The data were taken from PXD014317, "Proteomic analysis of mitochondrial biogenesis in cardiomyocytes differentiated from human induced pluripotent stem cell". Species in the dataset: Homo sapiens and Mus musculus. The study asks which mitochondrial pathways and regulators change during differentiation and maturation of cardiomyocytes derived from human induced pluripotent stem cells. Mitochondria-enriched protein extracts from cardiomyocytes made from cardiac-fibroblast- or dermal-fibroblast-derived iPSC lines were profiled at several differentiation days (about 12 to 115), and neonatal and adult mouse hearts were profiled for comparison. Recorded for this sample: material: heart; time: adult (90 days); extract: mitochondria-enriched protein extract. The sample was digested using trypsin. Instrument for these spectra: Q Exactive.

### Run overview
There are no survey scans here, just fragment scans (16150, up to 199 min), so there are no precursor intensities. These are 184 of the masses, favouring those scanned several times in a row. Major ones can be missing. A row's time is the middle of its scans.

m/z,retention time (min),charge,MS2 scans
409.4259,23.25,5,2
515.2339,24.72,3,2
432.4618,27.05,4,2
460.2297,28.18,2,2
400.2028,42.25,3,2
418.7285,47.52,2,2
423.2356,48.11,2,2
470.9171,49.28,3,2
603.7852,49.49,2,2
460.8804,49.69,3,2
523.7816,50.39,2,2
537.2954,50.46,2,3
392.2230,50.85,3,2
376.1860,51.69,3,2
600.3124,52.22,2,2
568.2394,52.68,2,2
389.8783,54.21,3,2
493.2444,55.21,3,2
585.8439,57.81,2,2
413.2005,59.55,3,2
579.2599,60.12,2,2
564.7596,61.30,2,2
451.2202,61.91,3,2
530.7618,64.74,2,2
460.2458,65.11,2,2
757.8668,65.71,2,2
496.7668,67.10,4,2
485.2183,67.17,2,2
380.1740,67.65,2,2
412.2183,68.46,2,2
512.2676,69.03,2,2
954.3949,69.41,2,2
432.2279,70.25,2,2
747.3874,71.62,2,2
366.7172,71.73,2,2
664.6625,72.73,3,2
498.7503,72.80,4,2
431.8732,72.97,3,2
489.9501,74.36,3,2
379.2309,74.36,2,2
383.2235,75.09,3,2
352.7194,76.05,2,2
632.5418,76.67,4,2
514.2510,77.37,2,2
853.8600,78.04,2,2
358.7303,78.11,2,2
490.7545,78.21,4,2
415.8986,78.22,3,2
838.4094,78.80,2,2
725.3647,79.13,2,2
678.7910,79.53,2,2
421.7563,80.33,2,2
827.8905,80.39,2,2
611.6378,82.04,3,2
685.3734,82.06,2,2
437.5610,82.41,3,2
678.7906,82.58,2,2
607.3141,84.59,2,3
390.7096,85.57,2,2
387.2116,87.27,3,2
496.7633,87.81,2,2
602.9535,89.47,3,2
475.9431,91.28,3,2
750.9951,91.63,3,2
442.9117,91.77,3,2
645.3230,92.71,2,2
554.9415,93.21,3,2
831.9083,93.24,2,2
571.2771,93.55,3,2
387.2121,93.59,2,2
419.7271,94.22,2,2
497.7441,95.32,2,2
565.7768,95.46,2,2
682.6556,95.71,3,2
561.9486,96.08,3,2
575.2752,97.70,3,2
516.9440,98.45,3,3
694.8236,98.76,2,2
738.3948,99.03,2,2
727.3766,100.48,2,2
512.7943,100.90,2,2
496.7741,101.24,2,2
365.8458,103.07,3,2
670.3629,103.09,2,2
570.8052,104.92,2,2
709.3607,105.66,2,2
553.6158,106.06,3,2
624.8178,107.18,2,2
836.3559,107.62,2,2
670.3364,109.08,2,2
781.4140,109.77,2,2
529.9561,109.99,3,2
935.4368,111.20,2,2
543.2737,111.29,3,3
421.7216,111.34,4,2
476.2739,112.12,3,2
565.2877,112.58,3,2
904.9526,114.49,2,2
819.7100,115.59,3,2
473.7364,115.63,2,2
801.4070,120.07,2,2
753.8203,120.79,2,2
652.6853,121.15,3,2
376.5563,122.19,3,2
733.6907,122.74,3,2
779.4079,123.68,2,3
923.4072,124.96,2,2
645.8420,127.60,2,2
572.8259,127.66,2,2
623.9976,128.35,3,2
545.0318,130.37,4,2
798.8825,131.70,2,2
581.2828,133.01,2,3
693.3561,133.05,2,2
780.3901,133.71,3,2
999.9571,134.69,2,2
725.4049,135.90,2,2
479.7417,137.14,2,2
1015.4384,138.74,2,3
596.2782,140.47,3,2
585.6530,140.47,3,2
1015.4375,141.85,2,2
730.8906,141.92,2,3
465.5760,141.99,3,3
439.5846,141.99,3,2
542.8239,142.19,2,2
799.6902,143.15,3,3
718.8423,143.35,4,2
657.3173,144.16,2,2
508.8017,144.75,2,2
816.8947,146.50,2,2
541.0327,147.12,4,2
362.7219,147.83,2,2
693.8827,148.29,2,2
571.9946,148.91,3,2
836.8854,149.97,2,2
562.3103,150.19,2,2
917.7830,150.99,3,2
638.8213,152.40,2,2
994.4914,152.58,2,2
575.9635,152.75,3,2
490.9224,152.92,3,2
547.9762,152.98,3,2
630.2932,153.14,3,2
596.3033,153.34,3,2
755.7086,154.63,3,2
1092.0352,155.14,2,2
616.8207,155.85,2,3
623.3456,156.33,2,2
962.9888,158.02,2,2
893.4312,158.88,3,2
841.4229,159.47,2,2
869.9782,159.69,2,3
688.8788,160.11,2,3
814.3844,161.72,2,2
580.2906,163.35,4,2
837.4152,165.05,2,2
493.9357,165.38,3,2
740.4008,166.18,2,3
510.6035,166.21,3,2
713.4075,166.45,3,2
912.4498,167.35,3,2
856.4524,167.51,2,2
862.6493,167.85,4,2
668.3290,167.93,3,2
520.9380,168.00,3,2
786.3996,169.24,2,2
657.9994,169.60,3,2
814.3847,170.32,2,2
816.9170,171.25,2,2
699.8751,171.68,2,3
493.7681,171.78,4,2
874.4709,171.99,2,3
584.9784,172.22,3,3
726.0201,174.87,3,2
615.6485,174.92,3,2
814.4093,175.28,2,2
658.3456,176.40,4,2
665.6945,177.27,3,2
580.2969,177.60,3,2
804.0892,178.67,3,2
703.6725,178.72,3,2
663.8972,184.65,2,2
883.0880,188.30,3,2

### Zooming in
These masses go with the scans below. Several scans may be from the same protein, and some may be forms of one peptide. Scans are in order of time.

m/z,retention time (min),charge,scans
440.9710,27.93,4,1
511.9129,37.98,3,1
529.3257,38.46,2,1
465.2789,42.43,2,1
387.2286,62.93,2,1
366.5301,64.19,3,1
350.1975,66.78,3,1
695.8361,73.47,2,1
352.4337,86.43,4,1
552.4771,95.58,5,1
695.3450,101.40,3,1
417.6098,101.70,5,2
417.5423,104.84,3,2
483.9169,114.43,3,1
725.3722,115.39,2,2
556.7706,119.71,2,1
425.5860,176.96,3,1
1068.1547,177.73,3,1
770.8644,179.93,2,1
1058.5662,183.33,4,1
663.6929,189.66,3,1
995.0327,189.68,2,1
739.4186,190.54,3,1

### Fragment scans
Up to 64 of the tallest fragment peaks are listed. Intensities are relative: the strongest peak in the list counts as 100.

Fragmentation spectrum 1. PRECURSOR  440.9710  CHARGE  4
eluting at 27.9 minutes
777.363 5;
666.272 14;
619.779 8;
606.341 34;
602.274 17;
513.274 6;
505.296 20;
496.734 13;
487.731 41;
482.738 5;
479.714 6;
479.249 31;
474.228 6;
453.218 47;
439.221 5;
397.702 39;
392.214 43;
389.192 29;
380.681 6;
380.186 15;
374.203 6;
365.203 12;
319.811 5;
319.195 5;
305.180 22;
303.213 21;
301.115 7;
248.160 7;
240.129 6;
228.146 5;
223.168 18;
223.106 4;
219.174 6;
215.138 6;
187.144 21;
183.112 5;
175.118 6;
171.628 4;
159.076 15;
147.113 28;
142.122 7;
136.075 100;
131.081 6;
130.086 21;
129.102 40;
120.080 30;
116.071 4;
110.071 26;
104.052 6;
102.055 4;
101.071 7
Peaks accounted for: 101.071 [Imm-Q]; 110.071 [Imm-H]; 116.071 [y2-NH3 2+]; 129.102 [y1-H2O]; 130.086 [y1-NH3]; 131.081 [int. GT-CO]; 136.075 [Imm-Y]; 147.113 [y1]; 159.076 [int. GT]; 187.144 [int. TL-CO]; 215.138 [int. TL]; 228.146 [b2]; 240.129 [b4 2+]; 248.160 [y2]; 305.180 [y3]; 365.203 [b3]; 374.203 [y4-H2O]; 380.186 [b7-H2O 2+]; 380.681 [b7-NH3 2+]; 389.192 [b7 2+]; 392.214 [y4]; 453.218 [b8 2+]; 479.249 [b4]; 487.731 [b9-H2O 2+]; 496.734 [b9 2+]; 505.296 [y5]; 606.341 [y6]; 619.779 [b11-H2O 2+]; 777.363 [b7]
Top hit: ARHNPSNQSYTLSGTK
Confidence: very strong
Protein: Glutaryl-CoA dehydrogenase, mitochondrial (Gcdh, Q60759)

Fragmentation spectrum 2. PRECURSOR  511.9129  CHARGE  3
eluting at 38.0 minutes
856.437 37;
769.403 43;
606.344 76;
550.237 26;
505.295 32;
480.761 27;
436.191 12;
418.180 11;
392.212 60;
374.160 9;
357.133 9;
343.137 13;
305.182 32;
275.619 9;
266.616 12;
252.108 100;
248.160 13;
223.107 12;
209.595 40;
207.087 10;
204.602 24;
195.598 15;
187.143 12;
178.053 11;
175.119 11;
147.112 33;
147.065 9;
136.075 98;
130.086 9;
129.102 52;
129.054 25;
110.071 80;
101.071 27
Against scan 1, the neutral mass is about 227.14 Da lighter. The peaks in common include scan 1's y1, y2, y3, y4, y5 and y6. Moved by the same mass, divided by the ion's charge: scan 1's b4 to 252.108 (b2 here), b7 to 550.237 (b5 here), b7 2+ to 275.619 (b5 2+ here).
Peaks accounted for: 101.071 [Imm-Q]; 110.071 [Imm-H]; 129.102 [y1-H2O]; 130.086 [y1-NH3]; 136.075 [Imm-Y]; 147.112 [y1]; 209.595 [b4-H2O 2+]; 248.160 [y2]; 252.108 [b2]; 266.616 [b5-H2O 2+]; 275.619 [b5 2+]; 305.182 [y3]; 374.160 [b7-H2O 2+]; 392.212 [y4]; 418.180 [b4-H2O]; 436.191 [b4]; 505.295 [y5]; 550.237 [b5]; 606.344 [y6]; 769.403 [y7]; 856.437 [y8]
Top hit: HNPSNQSYTLSGTK
Confidence: very strong
Protein: Glutaryl-CoA dehydrogenase, mitochondrial (Gcdh, Q60759)

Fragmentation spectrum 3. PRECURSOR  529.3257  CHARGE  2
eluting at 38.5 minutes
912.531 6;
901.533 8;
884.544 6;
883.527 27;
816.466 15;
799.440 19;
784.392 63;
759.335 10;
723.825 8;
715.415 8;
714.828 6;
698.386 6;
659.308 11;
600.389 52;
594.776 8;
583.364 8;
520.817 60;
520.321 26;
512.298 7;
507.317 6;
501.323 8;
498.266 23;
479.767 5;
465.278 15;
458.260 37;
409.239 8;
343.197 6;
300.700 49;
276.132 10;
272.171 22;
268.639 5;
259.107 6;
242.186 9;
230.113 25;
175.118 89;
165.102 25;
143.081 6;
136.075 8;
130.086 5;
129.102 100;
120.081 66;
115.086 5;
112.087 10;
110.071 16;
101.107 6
Peaks accounted for: 101.107 [a1]; 112.087 [Imm-R-NH3]; 175.118 [y1]; 242.186 [b2]; 300.700 [y5 2+]; 458.260 [b4]; 465.278 [y8 2+]; 501.323 [y4]; 520.321 [parent-H2O 2+]; 520.817 [parent-NH3 2+]; 583.364 [y5-NH3]; 600.389 [y5]; 698.386 [y6-NH3]; 715.415 [y6]; 799.440 [y7-NH3]; 816.466 [y7]; 883.527 [b8]; 912.531 [y8-NH3]
Top hit: KLTDVGIRR
Confidence: very strong
Protein: Long-chain specific acyl-CoA dehydrogenase, mitochondrial (Acadl, P51174)

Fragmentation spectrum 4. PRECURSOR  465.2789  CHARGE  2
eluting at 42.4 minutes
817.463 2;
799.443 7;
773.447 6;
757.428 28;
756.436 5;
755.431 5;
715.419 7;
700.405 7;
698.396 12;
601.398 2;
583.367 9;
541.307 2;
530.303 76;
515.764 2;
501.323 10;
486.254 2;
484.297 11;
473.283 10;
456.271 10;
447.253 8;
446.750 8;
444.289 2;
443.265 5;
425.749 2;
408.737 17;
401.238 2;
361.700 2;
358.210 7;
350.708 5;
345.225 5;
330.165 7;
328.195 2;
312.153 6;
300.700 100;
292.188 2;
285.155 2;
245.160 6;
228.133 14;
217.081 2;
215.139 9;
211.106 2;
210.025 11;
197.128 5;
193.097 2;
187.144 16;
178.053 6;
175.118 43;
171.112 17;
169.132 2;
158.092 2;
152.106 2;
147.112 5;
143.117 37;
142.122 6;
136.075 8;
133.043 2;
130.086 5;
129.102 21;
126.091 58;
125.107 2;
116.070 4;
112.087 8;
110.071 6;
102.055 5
Relative to scan 3, the neutral mass is about 128.09 Da lighter. The peaks in common include scan 3's y1, y4, y5 2+ and y6. Shifted by that mass: scan 3's b4 to 330.165 (b3 here), b8 to 755.431 (b7 here).
Peaks accounted for: 112.087 [Imm-R-NH3]; 143.117 [int. GI-CO]; 158.092 [y1-NH3]; 171.112 [int. GI]; 175.118 [y1]; 187.144 [a2]; 197.128 [b2-H2O]; 215.139 [b2]; 217.081 [int. TD]; 292.188 [y5-NH3 2+]; 300.700 [y5 2+]; 312.153 [b3-H2O]; 330.165 [b3]; 358.210 [y6 2+]; 408.737 [y7 2+]; 456.271 [parent-H2O 2+]; 484.297 [y4-NH3]; 486.254 [b5]; 501.323 [y4]; 583.367 [y5-NH3]; 698.396 [y6-NH3]; 715.419 [y6]; 755.431 [b7]; 799.443 [y7-NH3]
Top hit: LTDVGIRR
Confidence: very strong
Protein: Long-chain specific acyl-CoA dehydrogenase, mitochondrial (Acadl, P51174)

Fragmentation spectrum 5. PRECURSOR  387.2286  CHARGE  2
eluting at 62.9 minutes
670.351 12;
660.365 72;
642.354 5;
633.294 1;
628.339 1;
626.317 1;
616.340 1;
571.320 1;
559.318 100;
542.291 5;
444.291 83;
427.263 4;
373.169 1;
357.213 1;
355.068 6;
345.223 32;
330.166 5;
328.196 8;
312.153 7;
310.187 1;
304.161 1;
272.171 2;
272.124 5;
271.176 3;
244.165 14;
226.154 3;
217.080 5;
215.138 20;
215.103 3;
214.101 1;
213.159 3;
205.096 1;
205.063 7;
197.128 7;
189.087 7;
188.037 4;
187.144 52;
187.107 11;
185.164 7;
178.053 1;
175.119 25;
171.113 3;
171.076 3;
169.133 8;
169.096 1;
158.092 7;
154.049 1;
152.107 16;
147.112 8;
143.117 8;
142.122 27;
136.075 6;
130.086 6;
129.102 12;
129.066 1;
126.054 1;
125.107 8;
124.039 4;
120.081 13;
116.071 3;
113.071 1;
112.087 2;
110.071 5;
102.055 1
Against scan 4, this peptide measures about 156.10 Da lighter. Recurring here: that scan's b2, b3 and y1. Shifted by that mass: scan 4's y4 to 345.223 (y3 here), y6 to 559.318 (y5 here).
Peaks accounted for: 112.087 [Imm-R-NH3]; 143.117 [int. GI-CO]; 158.092 [y1-NH3]; 171.113 [int. GI]; 175.119 [y1]; 187.107 [int. DV-CO]; 187.144 [a2]; 189.087 [int. TD-CO]; 197.128 [b2-H2O]; 215.103 [int. DV]; 215.138 [b2]; 217.080 [int. TD]; 271.176 [y2-NH3]; 272.124 [int. DVG]; 312.153 [b3-H2O]; 328.196 [y3-NH3]; 330.166 [b3]; 345.223 [y3]; 373.169 [int. TDVG]; 427.263 [y4-NH3]; 444.291 [y4]; 542.291 [y5-NH3]; 559.318 [y5]; 642.354 [y6-H2O]; 660.365 [y6]
Top hit: LTDVGIR
Confidence: very strong
Protein: Long-chain specific acyl-CoA dehydrogenase, mitochondrial (Acadl, P51174) (or a close relative)

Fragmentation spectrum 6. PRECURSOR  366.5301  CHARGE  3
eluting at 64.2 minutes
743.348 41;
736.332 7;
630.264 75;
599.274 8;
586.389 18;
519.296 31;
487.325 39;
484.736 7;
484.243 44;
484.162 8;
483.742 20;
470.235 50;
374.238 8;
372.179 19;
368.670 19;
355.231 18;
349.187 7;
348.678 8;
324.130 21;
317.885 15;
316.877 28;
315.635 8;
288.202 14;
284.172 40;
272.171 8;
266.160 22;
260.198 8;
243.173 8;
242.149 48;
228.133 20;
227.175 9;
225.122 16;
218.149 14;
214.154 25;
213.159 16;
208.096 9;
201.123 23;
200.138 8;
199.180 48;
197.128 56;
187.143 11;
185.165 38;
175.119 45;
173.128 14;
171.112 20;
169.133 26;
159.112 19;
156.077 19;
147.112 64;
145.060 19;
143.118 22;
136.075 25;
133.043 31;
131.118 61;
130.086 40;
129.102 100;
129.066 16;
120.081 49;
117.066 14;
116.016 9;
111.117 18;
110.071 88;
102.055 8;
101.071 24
Peaks accounted for: 101.071 [Imm-Q]; 102.055 [Imm-E]; 110.071 [Imm-H]; 129.102 [y1-H2O]; 130.086 [y1-NH3]; 133.043 [Imm-C(cam)]; 147.112 [y1]; 214.154 [a2]; 225.122 [b2-NH3]; 242.149 [b2]; 266.160 [y2-H2O]; 284.172 [y2]; 315.635 [y5 2+]; 324.130 [int. GEH]; 355.231 [b3]; 372.179 [y6 2+]; 470.235 [y4]; 483.742 [y8-H2O 2+]; 484.162 [int. C[Carbamidomethyl]GEH]; 630.264 [y5]; 743.348 [y6]
Top hit: LQLLC[Carbamidomethyl]GEHK
Confidence: very strong
Protein: Metaxin-1 (Mtx1, G3XA66)

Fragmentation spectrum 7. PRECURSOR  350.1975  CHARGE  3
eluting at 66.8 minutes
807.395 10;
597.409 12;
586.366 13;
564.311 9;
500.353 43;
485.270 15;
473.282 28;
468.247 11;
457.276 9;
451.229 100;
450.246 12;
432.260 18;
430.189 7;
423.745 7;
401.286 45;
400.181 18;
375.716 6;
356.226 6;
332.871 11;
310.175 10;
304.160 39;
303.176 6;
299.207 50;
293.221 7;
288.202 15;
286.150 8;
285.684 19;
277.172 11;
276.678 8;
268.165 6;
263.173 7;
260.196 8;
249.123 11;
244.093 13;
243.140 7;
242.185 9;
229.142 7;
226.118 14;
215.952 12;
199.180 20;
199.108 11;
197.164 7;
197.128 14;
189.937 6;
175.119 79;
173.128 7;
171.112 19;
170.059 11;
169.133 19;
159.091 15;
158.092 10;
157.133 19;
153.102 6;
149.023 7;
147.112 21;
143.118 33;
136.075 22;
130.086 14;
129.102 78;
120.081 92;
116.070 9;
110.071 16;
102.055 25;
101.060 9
Peaks accounted for: 102.055 [Imm-E]; 120.081 [Imm-F]; 158.092 [y1-NH3]; 175.119 [y1]; 226.118 [y3 2+]; 243.140 [b5 2+]; 286.150 [y2-H2O]; 299.207 [int. GLK]; 304.160 [y2]; 356.226 [b4]; 451.229 [y3]; 457.276 [a5]; 468.247 [b5-NH3]; 485.270 [b5]; 564.311 [y4]
Top hit: GGLKELFER
Confidence: very strong
Protein: Transcriptional enhancer factor TEF-3 (Tead4, Q62296)

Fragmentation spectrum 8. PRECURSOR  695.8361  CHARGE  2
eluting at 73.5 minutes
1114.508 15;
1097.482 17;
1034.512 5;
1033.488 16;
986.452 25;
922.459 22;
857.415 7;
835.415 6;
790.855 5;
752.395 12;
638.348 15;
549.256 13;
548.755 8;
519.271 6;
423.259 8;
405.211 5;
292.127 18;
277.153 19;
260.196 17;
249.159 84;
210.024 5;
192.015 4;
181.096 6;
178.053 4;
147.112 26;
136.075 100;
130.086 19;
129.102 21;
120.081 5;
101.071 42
Peaks accounted for: 101.071 [Imm-Q]; 129.102 [y1-H2O]; 130.086 [y1-NH3]; 136.075 [Imm-Y]; 147.112 [y1]; 249.159 [a2]; 260.196 [y2]; 277.153 [b2]; 292.127 [int. YQ]; 405.211 [b3]; 423.259 [y3]; 548.755 [y9-H2O 2+]; 638.348 [y5]; 752.395 [y6]; 922.459 [y8-CH4SO]; 986.452 [y8]; 1097.482 [y9-NH3]; 1114.508 [y9]
Top hit: LYQSM[Oxidation]NSQYLK
Confidence: very strong
Protein: Lysosomal protective protein (Ctsa, P16675)

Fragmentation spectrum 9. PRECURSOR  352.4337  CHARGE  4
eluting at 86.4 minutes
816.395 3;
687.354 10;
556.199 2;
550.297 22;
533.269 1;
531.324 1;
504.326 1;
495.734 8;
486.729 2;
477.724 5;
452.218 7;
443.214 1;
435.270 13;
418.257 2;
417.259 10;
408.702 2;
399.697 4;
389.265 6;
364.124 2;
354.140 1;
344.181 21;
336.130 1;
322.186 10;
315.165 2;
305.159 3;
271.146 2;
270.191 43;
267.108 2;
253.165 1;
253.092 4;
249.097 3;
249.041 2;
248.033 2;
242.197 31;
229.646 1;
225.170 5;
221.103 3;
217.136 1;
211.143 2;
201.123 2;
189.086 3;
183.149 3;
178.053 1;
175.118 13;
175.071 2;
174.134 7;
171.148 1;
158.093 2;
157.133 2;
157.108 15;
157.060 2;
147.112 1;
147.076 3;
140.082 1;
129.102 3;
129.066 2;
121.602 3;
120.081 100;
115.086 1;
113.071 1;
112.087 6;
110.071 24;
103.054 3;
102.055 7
Peaks accounted for: 102.055 [Imm-E]; 110.071 [Imm-H]; 112.087 [Imm-R-NH3]; 120.081 [Imm-F]; 147.076 [int. SS-CO]; 157.060 [int. SS-H2O]; 157.108 [y1-H2O]; 158.093 [y1-NH3]; 175.071 [int. SS]; 175.118 [y1]; 242.197 [a2]; 249.097 [int. EH-H2O]; 253.092 [int. HD]; 253.165 [b2-NH3]; 267.108 [int. EH]; 270.191 [b2]; 305.159 [y2-NH3]; 322.186 [y2]; 336.130 [int. SEH-H2O]; 344.181 [y5 2+]; 354.140 [int. SEH]; 389.265 [a3]; 399.697 [y6-H2O 2+]; 408.702 [y6 2+]; 417.259 [b3]; 435.270 [y3]; 443.214 [y7-H2O 2+]; 452.218 [y7 2+]; 477.724 [b8-H2O 2+]; 486.729 [b8 2+]; 495.734 [y8 2+]; 533.269 [y4-NH3]; 550.297 [y4]; 687.354 [y5]; 816.395 [y6]
Top hit: RIFSSEHDIFR
Confidence: very strong
Protein: Long-chain specific acyl-CoA dehydrogenase, mitochondrial (Acadl, P51174)

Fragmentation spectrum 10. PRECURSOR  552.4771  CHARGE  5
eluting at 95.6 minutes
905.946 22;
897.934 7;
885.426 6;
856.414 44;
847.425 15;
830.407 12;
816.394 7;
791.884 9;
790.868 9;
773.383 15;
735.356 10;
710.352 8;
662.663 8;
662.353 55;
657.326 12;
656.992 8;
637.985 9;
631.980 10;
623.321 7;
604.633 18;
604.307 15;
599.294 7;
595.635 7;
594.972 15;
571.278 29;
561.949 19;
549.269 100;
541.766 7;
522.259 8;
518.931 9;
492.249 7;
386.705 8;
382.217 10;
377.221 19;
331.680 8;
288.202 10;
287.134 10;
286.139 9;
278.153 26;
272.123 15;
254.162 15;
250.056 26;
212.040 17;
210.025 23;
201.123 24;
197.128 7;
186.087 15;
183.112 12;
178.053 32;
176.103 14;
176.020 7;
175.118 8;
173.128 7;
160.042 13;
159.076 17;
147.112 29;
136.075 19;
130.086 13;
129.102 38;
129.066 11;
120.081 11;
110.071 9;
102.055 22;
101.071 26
Peaks accounted for: 101.071 [Imm-Q]; 102.055 [Imm-E]; 129.102 [y1-H2O]; 130.086 [y1-NH3]; 147.112 [y1]; 159.076 [int. TG]; 173.128 [int. SL-CO]; 183.112 [int. SL-H2O]; 186.087 [int. GQ]; 201.123 [int. SL]; 254.162 [b2]; 272.123 [int. GDV]; 278.153 [y2]; 286.139 [int. LGD]; 287.134 [int. TGQ]; 331.680 [y6 2+]; 377.221 [y3]; 382.217 [b3]; 386.705 [y7-H2O 2+]; 492.249 [y4]; 541.766 [b10 2+]; 549.269 [y5]; 571.278 [b16 3+]; 604.307 [b17 3+]; 623.321 [b6]; 637.985 [b18 3+]; 656.992 [b19 3+]; 657.326 [b19 3+ M+1]; 662.353 [y6]; 710.352 [b7]; 735.356 [b14 2+]; 773.383 [y7-NH3]; 791.884 [b15 2+]; 830.407 [y8-NH3]; 847.425 [y8]; 856.414 [b16 2+]; 905.946 [b17 2+]
Top hit: RPQPSGSKEDKDGSLEVTGQLGDVMK
Confidence: very strong
Protein: Lon protease homolog, mitochondrial (Lonp1, Q8CGK3)

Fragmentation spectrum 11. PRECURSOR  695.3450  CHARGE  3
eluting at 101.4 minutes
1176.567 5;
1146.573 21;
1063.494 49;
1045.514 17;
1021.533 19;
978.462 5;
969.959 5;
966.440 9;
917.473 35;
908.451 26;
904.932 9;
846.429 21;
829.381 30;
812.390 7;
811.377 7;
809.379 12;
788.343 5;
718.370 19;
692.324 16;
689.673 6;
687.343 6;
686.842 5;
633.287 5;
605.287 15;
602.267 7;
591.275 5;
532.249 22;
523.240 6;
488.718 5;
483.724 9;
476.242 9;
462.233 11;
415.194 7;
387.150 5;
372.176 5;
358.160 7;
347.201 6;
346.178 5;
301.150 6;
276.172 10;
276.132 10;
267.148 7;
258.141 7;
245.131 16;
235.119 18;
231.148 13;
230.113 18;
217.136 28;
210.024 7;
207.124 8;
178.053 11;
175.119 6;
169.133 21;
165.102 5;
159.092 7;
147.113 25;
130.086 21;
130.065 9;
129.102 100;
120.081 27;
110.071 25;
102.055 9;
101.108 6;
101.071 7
Peaks accounted for: 101.071 [Imm-Q]; 101.108 [a1]; 102.055 [Imm-E]; 110.071 [Imm-H]; 120.081 [Imm-F]; 129.102 [y1-H2O]; 130.086 [y1-NH3]; 147.113 [y1]; 159.092 [Imm-W]; 207.124 [int. PH-CO]; 235.119 [int. PH]; 258.141 [y2-H2O]; 267.148 [b4-H2O 2+]; 276.132 [int. FQ]; 276.172 [b2]; 358.160 [int. EEV]; 372.176 [int. PHH]; 387.150 [int. QEE]; 415.194 [y6 2+]; 462.233 [y3]; 483.724 [y7 2+]; 523.240 [y8-H2O 2+]; 532.249 [y8 2+]; 591.275 [y4]; 602.267 [int. PHHTE]; 689.673 [parent-NH3 3+]; 692.324 [y5]; 788.343 [int. PHHTEW]; 809.379 [b6]; 811.377 [y6-H2O]; 829.381 [y6]; 904.932 [b14 2+]; 908.451 [b7]; 966.440 [y7]; 969.959 [y15-NH3 2+]; 978.462 [y15 2+]; 1021.533 [b8]; 1063.494 [y8]; 1176.567 [y9]
Top hit: KFFQEEVIPHHTEWEK
Confidence: very strong
Protein: Long-chain specific acyl-CoA dehydrogenase, mitochondrial (Acadl, P51174)

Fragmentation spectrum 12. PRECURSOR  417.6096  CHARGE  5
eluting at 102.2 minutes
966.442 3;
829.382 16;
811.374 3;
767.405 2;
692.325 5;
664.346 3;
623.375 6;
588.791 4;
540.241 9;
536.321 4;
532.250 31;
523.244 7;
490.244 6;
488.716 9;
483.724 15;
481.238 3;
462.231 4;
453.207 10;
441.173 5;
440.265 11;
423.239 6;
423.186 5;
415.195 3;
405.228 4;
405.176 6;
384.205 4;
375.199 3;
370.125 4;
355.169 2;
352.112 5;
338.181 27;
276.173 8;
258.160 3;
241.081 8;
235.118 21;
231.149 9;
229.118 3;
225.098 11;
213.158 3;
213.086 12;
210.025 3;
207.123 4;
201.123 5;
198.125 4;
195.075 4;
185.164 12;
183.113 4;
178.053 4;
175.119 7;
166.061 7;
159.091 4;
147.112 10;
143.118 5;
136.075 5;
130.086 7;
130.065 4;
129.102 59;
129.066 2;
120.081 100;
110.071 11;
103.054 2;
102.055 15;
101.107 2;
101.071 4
The same neutral mass as scan 11, in a different charge state. Recurring here: that scan's y1, y3, y5, y6, y6 2+, y7, y7 2+ and y8 2+.
Peaks accounted for: 101.071 [Imm-Q]; 101.107 [a1]; 102.055 [Imm-E]; 110.071 [Imm-H]; 120.081 [Imm-F]; 129.102 [y1-H2O]; 130.086 [y1-NH3]; 147.112 [y1]; 159.091 [Imm-W]; 185.164 [int. VI-CO]; 201.123 [int. EV-CO]; 207.123 [int. PH-CO]; 213.158 [int. VI]; 229.118 [int. EV]; 235.118 [int. PH]; 258.160 [b2-H2O]; 276.173 [b2]; 355.169 [y8 3+]; 405.176 [int. FQE]; 405.228 [b3-H2O]; 415.195 [y6 2+]; 423.239 [b3]; 462.231 [y3]; 483.724 [y7 2+]; 523.244 [y8-H2O 2+]; 532.250 [y8 2+]; 588.791 [y9 2+]; 692.325 [y5]; 811.374 [y6-H2O]; 829.382 [y6]; 966.442 [y7]
Top hit: KFFQEEVIPHHTEWEK
Confidence: very strong
Protein: Long-chain specific acyl-CoA dehydrogenase, mitochondrial (Acadl, P51174)

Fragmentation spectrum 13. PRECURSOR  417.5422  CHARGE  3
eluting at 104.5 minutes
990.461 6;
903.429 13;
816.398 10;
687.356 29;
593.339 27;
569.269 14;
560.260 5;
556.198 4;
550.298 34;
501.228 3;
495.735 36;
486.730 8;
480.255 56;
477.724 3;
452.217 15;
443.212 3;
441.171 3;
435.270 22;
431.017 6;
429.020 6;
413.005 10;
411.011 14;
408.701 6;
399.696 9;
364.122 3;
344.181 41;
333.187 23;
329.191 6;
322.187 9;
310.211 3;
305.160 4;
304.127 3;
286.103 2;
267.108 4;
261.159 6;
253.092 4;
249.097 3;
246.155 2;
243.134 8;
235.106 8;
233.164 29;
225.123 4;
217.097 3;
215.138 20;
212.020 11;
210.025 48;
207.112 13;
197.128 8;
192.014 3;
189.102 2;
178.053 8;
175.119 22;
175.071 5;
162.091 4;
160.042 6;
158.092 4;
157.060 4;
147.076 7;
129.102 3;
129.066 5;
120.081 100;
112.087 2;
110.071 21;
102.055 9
Against scan 9, this peptide measures about 156.10 Da lighter. Shared peaks include that scan's y3, y4, y5, y5 2+, y6, y6 2+, y7 2+ and y8 2+. Shifted by that mass: scan 9's b3 to 261.159 (b2 here).
Peaks accounted for: 102.055 [Imm-E]; 110.071 [Imm-H]; 112.087 [Imm-R-NH3]; 120.081 [Imm-F]; 147.076 [int. SS-CO]; 157.060 [int. SS-H2O]; 158.092 [y1-NH3]; 175.071 [int. SS]; 175.119 [y1]; 207.112 [int. FS-CO]; 217.097 [int. FS-H2O]; 233.164 [a2]; 235.106 [int. FS]; 249.097 [int. EH-H2O]; 253.092 [int. HD]; 261.159 [b2]; 267.108 [int. EH]; 305.160 [y2-NH3]; 322.187 [y2]; 344.181 [y5 2+]; 399.696 [y6-H2O 2+]; 408.701 [y6 2+]; 435.270 [y3]; 441.171 [int. SSEH]; 443.212 [y7-H2O 2+]; 452.217 [y7 2+]; 486.730 [y8-H2O 2+]; 495.735 [y8 2+]; 550.298 [y4]; 560.260 [y9-H2O 2+]; 569.269 [y9 2+]; 687.356 [y5]; 816.398 [y6]; 903.429 [y7]; 990.461 [y8]
Top hit: IFSSEHDIFR
Confidence: very strong
Protein: Long-chain specific acyl-CoA dehydrogenase, mitochondrial (Acadl, P51174)

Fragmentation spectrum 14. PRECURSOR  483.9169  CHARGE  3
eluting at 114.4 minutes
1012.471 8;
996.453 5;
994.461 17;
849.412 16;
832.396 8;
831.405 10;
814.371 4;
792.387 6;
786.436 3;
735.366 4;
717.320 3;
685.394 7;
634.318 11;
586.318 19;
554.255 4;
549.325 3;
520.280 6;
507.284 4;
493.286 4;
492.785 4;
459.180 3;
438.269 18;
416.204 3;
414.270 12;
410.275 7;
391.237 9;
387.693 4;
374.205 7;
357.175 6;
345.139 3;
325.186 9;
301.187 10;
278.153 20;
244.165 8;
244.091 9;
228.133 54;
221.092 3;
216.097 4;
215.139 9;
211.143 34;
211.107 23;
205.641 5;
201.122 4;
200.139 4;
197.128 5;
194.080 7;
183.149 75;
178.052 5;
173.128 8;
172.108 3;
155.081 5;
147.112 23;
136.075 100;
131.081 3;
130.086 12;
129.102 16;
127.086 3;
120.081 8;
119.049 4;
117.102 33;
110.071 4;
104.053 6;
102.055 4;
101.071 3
Peaks accounted for: 101.071 [Imm-Q]; 102.055 [Imm-E]; 104.053 [Imm-M]; 129.102 [y1-H2O]; 130.086 [y1-NH3]; 136.075 [Imm-Y]; 147.112 [y1]; 183.149 [int. PI-CO]; 200.139 [a2]; 211.107 [b2-NH3]; 211.143 [int. PI]; 216.097 [int. TN]; 221.092 [int. YG]; 228.133 [b2]; 244.091 [int. NE]; 278.153 [y2]; 325.186 [b3]; 345.139 [int. TNE]; 357.175 [int. NEI]; 374.205 [y3-NH3]; 387.693 [y7-H2O 2+]; 391.237 [y3]; 410.275 [a4]; 416.204 [y8-H2O 2+]; 438.269 [b4]; 520.280 [y4]; 634.318 [y5]; 735.366 [y6]; 792.387 [y7]; 831.405 [y8-H2O]; 849.412 [y8]; 994.461 [y9-H2O]; 1012.471 [y9]
Top hit: VQPIYGGTNEIMK
Confidence: very strong
Protein: Long-chain specific acyl-CoA dehydrogenase, mitochondrial (Acadl, P51174)
Another precursor seems to contribute: EIGTHKPLPGITVGDIGPK (4+, m/z 483.02): 244.165 [y2]; 301.187 [y3]; 414.270 [y4]; 586.318 [y6]; 786.436 [y8]

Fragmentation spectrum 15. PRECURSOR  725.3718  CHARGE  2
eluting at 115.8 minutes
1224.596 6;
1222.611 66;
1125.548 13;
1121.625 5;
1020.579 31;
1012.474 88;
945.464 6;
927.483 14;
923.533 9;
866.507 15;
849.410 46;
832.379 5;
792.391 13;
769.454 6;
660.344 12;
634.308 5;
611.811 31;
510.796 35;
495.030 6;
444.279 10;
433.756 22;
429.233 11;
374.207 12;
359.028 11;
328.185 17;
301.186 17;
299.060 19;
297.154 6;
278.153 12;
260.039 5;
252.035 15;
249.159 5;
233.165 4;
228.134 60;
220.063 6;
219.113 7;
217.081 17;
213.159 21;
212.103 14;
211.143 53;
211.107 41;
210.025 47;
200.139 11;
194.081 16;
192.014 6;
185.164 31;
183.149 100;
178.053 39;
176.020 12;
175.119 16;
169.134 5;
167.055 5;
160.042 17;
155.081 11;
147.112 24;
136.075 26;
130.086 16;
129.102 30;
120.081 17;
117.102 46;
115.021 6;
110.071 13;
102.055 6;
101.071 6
Same neutral mass as scan 14, in a different charge state. Recurring here: scan 14's b2, y1, y2, y7, y8 and y9.
Peaks accounted for: 101.071 [Imm-Q]; 102.055 [Imm-E]; 129.102 [y1-H2O]; 130.086 [y1-NH3]; 136.075 [Imm-Y]; 147.112 [y1]; 200.139 [a2]; 211.107 [b2-NH3]; 228.134 [b2]; 278.153 [y2]; 374.207 [y3-NH3]; 611.811 [y11 2+]; 792.391 [y7]; 832.379 [y8-NH3]; 849.410 [y8]; 1012.474 [y9]; 1125.548 [y10]; 1222.611 [y11]
Top hit: VQPIYGGTNEIMK
Confidence: very strong
Protein: Long-chain specific acyl-CoA dehydrogenase, mitochondrial (Acadl, P51174)
Another precursor seems to contribute: VLDTPGPPQNLAVK (2+, m/z 724.91): 213.159 [b2]; 328.185 [b3]; 429.233 [b4]; 769.454 [y7]; 866.507 [y8]; 923.533 [y9]; 1020.579 [y10]; 1121.625 [y11]

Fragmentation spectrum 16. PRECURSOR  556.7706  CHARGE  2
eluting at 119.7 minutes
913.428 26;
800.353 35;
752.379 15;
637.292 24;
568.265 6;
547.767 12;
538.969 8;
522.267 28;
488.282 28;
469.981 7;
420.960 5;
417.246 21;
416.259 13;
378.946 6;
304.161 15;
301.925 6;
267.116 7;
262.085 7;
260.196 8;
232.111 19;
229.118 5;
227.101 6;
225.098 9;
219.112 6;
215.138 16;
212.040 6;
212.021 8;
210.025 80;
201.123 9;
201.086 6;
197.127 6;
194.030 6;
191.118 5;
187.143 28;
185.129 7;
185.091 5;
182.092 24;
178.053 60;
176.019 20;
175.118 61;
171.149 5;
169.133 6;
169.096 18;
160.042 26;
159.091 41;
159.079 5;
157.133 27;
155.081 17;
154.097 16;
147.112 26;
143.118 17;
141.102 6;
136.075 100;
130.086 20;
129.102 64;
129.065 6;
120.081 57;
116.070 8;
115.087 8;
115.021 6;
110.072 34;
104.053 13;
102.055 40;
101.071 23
Peaks accounted for: 101.071 [a1]; 102.055 [Imm-E]; 120.081 [Imm-F]; 136.075 [Imm-Y]; 175.118 [y1]; 182.092 [b2-H2O]; 304.161 [y2]; 522.267 [y4]; 547.767 [parent-H2O 2+]; 637.292 [y5]; 800.353 [y6]; 913.428 [y7]
Top hit: QAIYDAFER
Confidence: very strong
Protein: Protein ABHD18 (Abhd18, Q8C1A9)

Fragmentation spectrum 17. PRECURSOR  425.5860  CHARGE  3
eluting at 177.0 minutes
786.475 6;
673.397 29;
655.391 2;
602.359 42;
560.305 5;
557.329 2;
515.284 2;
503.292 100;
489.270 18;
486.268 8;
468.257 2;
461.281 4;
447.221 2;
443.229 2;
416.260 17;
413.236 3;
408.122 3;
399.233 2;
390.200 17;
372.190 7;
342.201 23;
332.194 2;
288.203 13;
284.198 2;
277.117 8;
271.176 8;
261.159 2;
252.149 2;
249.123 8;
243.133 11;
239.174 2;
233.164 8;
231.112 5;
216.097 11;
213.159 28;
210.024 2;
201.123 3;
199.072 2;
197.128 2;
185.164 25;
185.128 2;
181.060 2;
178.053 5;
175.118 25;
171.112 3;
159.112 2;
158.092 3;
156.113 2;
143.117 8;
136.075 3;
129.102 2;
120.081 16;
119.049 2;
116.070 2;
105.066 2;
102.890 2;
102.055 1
Peaks accounted for: 102.055 [Imm-E]; 120.081 [Imm-F]; 143.117 [int. AV-CO]; 158.092 [y1-NH3]; 171.112 [int. AV]; 175.118 [y1]; 185.128 [int. IA]; 185.164 [a2]; 213.159 [b2]; 216.097 [int. SQ]; 233.164 [int. FI-CO]; 243.133 [int. LE]; 249.123 [int. EF-CO]; 252.149 [y4 2+]; 261.159 [int. FI]; 271.176 [y2-NH3]; 277.117 [int. EF]; 284.198 [int. IAV]; 288.203 [y2]; 332.194 [int. FIA]; 342.201 [b3]; 372.190 [int. LEF-H2O]; 390.200 [int. LEF]; 399.233 [y3-NH3]; 416.260 [y3]; 486.268 [y4-NH3]; 489.270 [b4]; 503.292 [y4]; 602.359 [b5]; 673.397 [b6]; 786.475 [y7]
Top hit: VLEFIAVSQLR
Confidence: very strong
Protein: Lon protease homolog, mitochondrial (Lonp1, Q8CGK3)

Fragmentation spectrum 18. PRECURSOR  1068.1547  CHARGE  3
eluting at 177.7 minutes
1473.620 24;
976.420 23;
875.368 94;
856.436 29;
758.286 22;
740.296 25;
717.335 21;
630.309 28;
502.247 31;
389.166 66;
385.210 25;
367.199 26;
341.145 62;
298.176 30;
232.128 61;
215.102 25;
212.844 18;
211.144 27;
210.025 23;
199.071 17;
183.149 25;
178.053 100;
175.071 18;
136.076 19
Peaks accounted for: 175.071 [b2]; 183.149 [int. PL-CO]; 211.144 [int. PL]; 215.102 [y2-NH3]; 232.128 [y2]; 298.176 [int. PLS]; 341.145 [int. PNE]; 385.210 [int. PLSS]; 389.166 [b4]; 502.247 [b5]; 630.309 [b6]; 717.335 [b7]; 875.368 [y8]; 976.420 [y9]
Top hit: SSVDIQSPEGGDNSVPLSSIEQTPNEESSNV
Confidence: strong
Protein: Glycophorin-A (Gypa, P14220)

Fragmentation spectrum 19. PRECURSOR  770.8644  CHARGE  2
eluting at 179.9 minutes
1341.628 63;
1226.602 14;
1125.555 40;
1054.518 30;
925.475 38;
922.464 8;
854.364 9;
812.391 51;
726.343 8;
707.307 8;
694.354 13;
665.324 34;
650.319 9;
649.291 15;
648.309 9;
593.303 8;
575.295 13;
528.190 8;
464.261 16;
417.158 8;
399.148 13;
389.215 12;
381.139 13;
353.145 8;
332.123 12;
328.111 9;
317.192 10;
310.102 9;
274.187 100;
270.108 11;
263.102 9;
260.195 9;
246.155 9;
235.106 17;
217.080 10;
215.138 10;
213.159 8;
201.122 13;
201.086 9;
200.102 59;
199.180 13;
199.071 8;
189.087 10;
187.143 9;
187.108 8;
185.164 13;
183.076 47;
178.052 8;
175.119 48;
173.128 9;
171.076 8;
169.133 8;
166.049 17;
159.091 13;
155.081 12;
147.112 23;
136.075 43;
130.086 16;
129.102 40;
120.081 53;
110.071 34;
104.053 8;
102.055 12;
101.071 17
Peaks accounted for: 101.071 [Imm-Q]; 102.055 [Imm-E]; 120.081 [Imm-F]; 175.119 [y1]; 183.076 [b2-NH3]; 189.087 [int. DT-CO]; 199.071 [int. DT-H2O]; 200.102 [b2]; 201.086 [int. AE]; 217.080 [int. DT]; 274.187 [y2]; 389.215 [y3]; 399.148 [b4-NH3]; 417.158 [int. DTAE]; 665.324 [y5]; 726.343 [y12-H2O 2+]; 812.391 [y6]; 925.475 [y7]; 1054.518 [y8]; 1125.555 [y9]; 1226.602 [y10]; 1341.628 [y11]
Top hit: AQDTAELFFEDVR
Confidence: very strong
Protein: Long-chain specific acyl-CoA dehydrogenase, mitochondrial (Acadl, P51174)

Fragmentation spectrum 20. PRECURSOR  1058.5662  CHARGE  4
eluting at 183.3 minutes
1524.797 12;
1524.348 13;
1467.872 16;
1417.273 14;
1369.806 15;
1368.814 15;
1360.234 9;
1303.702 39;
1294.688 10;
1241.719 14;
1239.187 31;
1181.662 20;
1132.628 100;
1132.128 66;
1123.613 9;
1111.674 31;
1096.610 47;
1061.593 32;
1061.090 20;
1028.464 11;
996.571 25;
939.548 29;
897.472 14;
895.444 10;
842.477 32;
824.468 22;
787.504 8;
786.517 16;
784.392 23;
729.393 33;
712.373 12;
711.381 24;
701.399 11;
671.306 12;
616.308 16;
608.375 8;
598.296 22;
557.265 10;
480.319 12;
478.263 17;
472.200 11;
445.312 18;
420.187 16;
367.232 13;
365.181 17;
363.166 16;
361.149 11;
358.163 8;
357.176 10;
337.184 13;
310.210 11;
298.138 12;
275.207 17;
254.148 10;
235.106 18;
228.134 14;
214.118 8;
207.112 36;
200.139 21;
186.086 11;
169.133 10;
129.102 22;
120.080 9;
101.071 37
Peaks accounted for: 101.071 [Imm-Q]; 120.080 [Imm-F]; 129.102 [y1-H2O]; 186.086 [int. QG]; 200.139 [int. NI-CO]; 207.112 [a2]; 214.118 [int. VN]; 228.134 [int. NI]; 235.106 [b2]; 254.148 [int. GPV]; 275.207 [y2]; 298.138 [int. PEA]; 310.210 [int. PVL]; 357.176 [int. NIE]; 358.163 [int. IED]; 363.166 [b3]; 367.232 [int. GPVL]; 420.187 [b4]; 445.312 [y4]; 472.200 [int. NIED]; 480.319 [int. PVLIG]; 598.296 [b6-H2O]; 616.308 [b6]; 701.399 [a7]; 711.381 [b7-H2O]; 712.373 [b7-NH3]; 729.393 [b7]; 824.468 [b8-H2O]; 842.477 [b8]; 939.548 [y17 2+]; 996.571 [y18 2+]; 1061.090 [y19 2+]; 1061.593 [y19 2+ M+1]; 1096.610 [y20 2+]; 1111.674 [y10]; 1123.613 [y21-NH3 2+]; 1132.128 [y21 2+]; 1132.628 [y21 2+ M+1]; 1181.662 [y22 2+]; 1239.187 [y23 2+]; 1294.688 [y24-H2O 2+]; 1303.702 [y24 2+]; 1360.234 [y25 2+]; 1368.814 [y12]; 1369.806 [y12 M+1]; 1417.273 [y26 2+]; 1467.872 [y13]
Top hit: SFQGPVLIGSAQGGVNIEDVAAENPEAIVKEPIDIVEGIKK
Confidence: strong

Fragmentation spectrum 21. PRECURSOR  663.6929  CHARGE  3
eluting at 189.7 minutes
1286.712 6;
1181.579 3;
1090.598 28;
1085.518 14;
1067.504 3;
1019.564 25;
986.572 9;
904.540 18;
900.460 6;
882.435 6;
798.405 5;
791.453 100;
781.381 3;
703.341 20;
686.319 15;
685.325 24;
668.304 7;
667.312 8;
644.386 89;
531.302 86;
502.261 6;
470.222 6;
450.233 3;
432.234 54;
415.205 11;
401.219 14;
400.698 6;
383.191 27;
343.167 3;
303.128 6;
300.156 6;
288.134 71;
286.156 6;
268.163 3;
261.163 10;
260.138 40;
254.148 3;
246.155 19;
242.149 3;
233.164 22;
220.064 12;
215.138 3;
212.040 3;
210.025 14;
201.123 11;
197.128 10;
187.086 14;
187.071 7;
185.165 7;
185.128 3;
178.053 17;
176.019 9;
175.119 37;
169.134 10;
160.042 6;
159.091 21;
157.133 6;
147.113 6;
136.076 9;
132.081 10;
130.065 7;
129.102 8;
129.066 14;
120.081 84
Peaks accounted for: 120.081 [Imm-F]; 159.091 [Imm-W]; 169.134 [int. PV-CO]; 175.119 [y1]; 187.071 [int. AD]; 197.128 [int. PV]; 215.138 [int. IT]; 246.155 [y2]; 260.138 [a2]; 268.163 [int. PVA]; 286.156 [int. VW]; 288.134 [b2]; 300.156 [int. ADL]; 303.128 [int. TNS]; 383.191 [int. PVAD]; 401.219 [b3]; 415.205 [y3-NH3]; 432.234 [y3]; 502.261 [b4]; 531.302 [y4]; 644.386 [y5]; 685.325 [b6-H2O]; 703.341 [b6]; 791.453 [y6]; 882.435 [b8-NH3]; 904.540 [y7]; 1019.564 [y8]; 1067.504 [b10-H2O]; 1085.518 [b10]; 1090.598 [y9]; 1181.579 [b11-NH3]; 1286.712 [y11]
Top hit: TWITNSPVADLFIVWAR
Confidence: very strong
Protein: Glutaryl-CoA dehydrogenase, mitochondrial (Gcdh, Q60759)

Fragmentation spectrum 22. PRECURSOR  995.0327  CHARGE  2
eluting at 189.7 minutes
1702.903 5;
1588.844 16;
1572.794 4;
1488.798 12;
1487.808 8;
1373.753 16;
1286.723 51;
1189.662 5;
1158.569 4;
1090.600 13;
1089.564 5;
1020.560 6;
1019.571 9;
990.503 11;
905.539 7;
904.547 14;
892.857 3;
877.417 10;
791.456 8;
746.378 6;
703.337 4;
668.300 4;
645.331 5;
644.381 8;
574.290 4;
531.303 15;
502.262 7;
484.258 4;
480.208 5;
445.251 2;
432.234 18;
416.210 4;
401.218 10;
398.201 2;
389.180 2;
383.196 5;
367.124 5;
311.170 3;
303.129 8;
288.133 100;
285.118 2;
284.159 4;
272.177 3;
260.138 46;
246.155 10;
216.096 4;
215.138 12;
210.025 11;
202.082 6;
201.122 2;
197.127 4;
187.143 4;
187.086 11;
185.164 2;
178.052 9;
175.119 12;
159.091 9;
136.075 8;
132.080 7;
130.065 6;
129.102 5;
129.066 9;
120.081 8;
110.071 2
The same neutral mass as scan 21, in a different charge state and at about the same time. Shared peaks include that scan's y3, y4, y5, y6, y7, y8, y9 and y11.
Peaks accounted for: 120.081 [Imm-F]; 159.091 [Imm-W]; 175.119 [y1]; 187.143 [int. IT-CO]; 197.127 [int. PV]; 202.082 [int. NS]; 215.138 [int. IT]; 216.096 [int. TN]; 246.155 [y2]; 260.138 [a2]; 284.159 [int. SPV]; 285.118 [int. TNS-H2O]; 288.133 [b2]; 303.129 [int. TNS]; 398.201 [int. NSPV]; 401.218 [b3]; 416.210 [int. ITNS]; 432.234 [y3]; 484.258 [b4-H2O]; 502.262 [b4]; 531.303 [y4]; 644.381 [y5]; 703.337 [b6]; 791.456 [y6]; 904.547 [y7]; 1019.571 [y8]; 1090.600 [y9]; 1189.662 [y10]; 1286.723 [y11]; 1373.753 [y12]; 1487.808 [y13]; 1588.844 [y14]
Top hit: TWITNSPVADLFIVWAR
Confidence: very strong
Protein: Glutaryl-CoA dehydrogenase, mitochondrial (Gcdh, Q60759)

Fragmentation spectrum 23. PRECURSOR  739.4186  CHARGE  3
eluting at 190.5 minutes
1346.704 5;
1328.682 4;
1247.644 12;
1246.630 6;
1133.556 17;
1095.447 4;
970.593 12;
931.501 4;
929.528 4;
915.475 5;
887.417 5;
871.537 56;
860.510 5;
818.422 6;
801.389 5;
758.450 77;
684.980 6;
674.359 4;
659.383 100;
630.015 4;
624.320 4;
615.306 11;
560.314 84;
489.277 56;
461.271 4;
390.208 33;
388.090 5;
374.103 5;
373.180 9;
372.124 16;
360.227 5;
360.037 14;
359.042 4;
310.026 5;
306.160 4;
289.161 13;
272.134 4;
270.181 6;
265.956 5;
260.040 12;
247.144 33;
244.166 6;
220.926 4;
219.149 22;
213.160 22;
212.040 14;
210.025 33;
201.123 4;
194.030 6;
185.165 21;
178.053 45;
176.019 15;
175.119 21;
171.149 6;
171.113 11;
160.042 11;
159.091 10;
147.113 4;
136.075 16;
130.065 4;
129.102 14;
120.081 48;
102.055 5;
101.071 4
Peaks accounted for: 120.081 [Imm-F]; 159.091 [Imm-W]; 171.113 [int. VA]; 175.119 [y1]; 185.165 [int. LV-CO]; 201.123 [int. LS]; 213.160 [int. LV]; 219.149 [a2]; 247.144 [b2]; 270.181 [int. VVA]; 272.134 [y2-NH3]; 289.161 [y2]; 360.227 [b3]; 373.180 [y3-NH3]; 390.208 [y3]; 461.271 [b4]; 489.277 [y4]; 560.314 [y5]; 615.306 [b6-NH3]; 659.383 [y6]; 758.450 [y7]; 801.389 [b7-NH3]; 818.422 [b7]; 871.537 [y8]; 931.501 [b8]; 970.593 [y9]; 1133.556 [b10]; 1328.682 [b12-NH3]
Top hit: VFITNGWLSDLVIVVAVTNR
Confidence: very strong
Protein: Long-chain specific acyl-CoA dehydrogenase, mitochondrial (Acadl, P51174)

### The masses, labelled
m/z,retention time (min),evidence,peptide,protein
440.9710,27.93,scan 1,ARHNPSNQSYTLSGTK,Gcdh
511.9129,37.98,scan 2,HNPSNQSYTLSGTK,Gcdh
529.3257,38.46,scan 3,KLTDVGIRR,Acadl
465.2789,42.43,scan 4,LTDVGIRR,Acadl
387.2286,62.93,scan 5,LTDVGIR,Acadl (or a close relative)
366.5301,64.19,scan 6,LQLLC[Carbamidomethyl]GEHK,Mtx1
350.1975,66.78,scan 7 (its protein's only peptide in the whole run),GGLKELFER,Tead4 (rests on one peptide)
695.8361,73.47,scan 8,LYQSM[Oxidation]NSQYLK,Ctsa
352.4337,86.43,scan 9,RIFSSEHDIFR,Acadl
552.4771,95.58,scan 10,RPQPSGSKEDKDGSLEVTGQLGDVMK,Lonp1
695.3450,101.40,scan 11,KFFQEEVIPHHTEWEK,Acadl
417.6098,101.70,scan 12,KFFQEEVIPHHTEWEK,Acadl
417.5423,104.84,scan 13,IFSSEHDIFR,Acadl
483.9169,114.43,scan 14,VQPIYGGTNEIMK,Acadl
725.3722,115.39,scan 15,VQPIYGGTNEIMK,Acadl
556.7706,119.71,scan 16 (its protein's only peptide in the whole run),QAIYDAFER,Abhd18 (rests on one peptide)
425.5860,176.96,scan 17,VLEFIAVSQLR,Lonp1
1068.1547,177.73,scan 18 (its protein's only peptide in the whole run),SSVDIQSPEGGDNSVPLSSIEQTPNEESSNV,Gypa (rests on one peptide)
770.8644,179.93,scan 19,AQDTAELFFEDVR,Acadl
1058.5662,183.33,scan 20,SFQGPVLIGSAQGGVNIEDVAAENPEAIVKEPIDIVEGIKK,-
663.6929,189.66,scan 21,TWITNSPVADLFIVWAR,Gcdh
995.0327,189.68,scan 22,TWITNSPVADLFIVWAR,Gcdh
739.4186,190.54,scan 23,VFITNGWLSDLVIVVAVTNR,Acadl

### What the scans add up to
- Scans 1, 2, 21 and 22: 3 peptides of Glutaryl-CoA dehydrogenase, mitochondrial (Gcdh, Q60759). These scans cover residues 195-227 of its 438 residues.
- Scans 3, 4, 5, 9, 11, 12, 13, 14, 15, 19 and 23: 9 peptides of Long-chain specific acyl-CoA dehydrogenase, mitochondrial (Acadl, P51174). These scans cover residues 43-61, 66-81, 202-221, 255-267 and 407-419 of its 430 residues. 1 of the peptides could also come from a close relative.
- Scans 10 and 17: 2 peptides of Lon protease homolog, mitochondrial (Lonp1, Q8CGK3). These scans cover residues 490-500 and 775-800 of its 949 residues.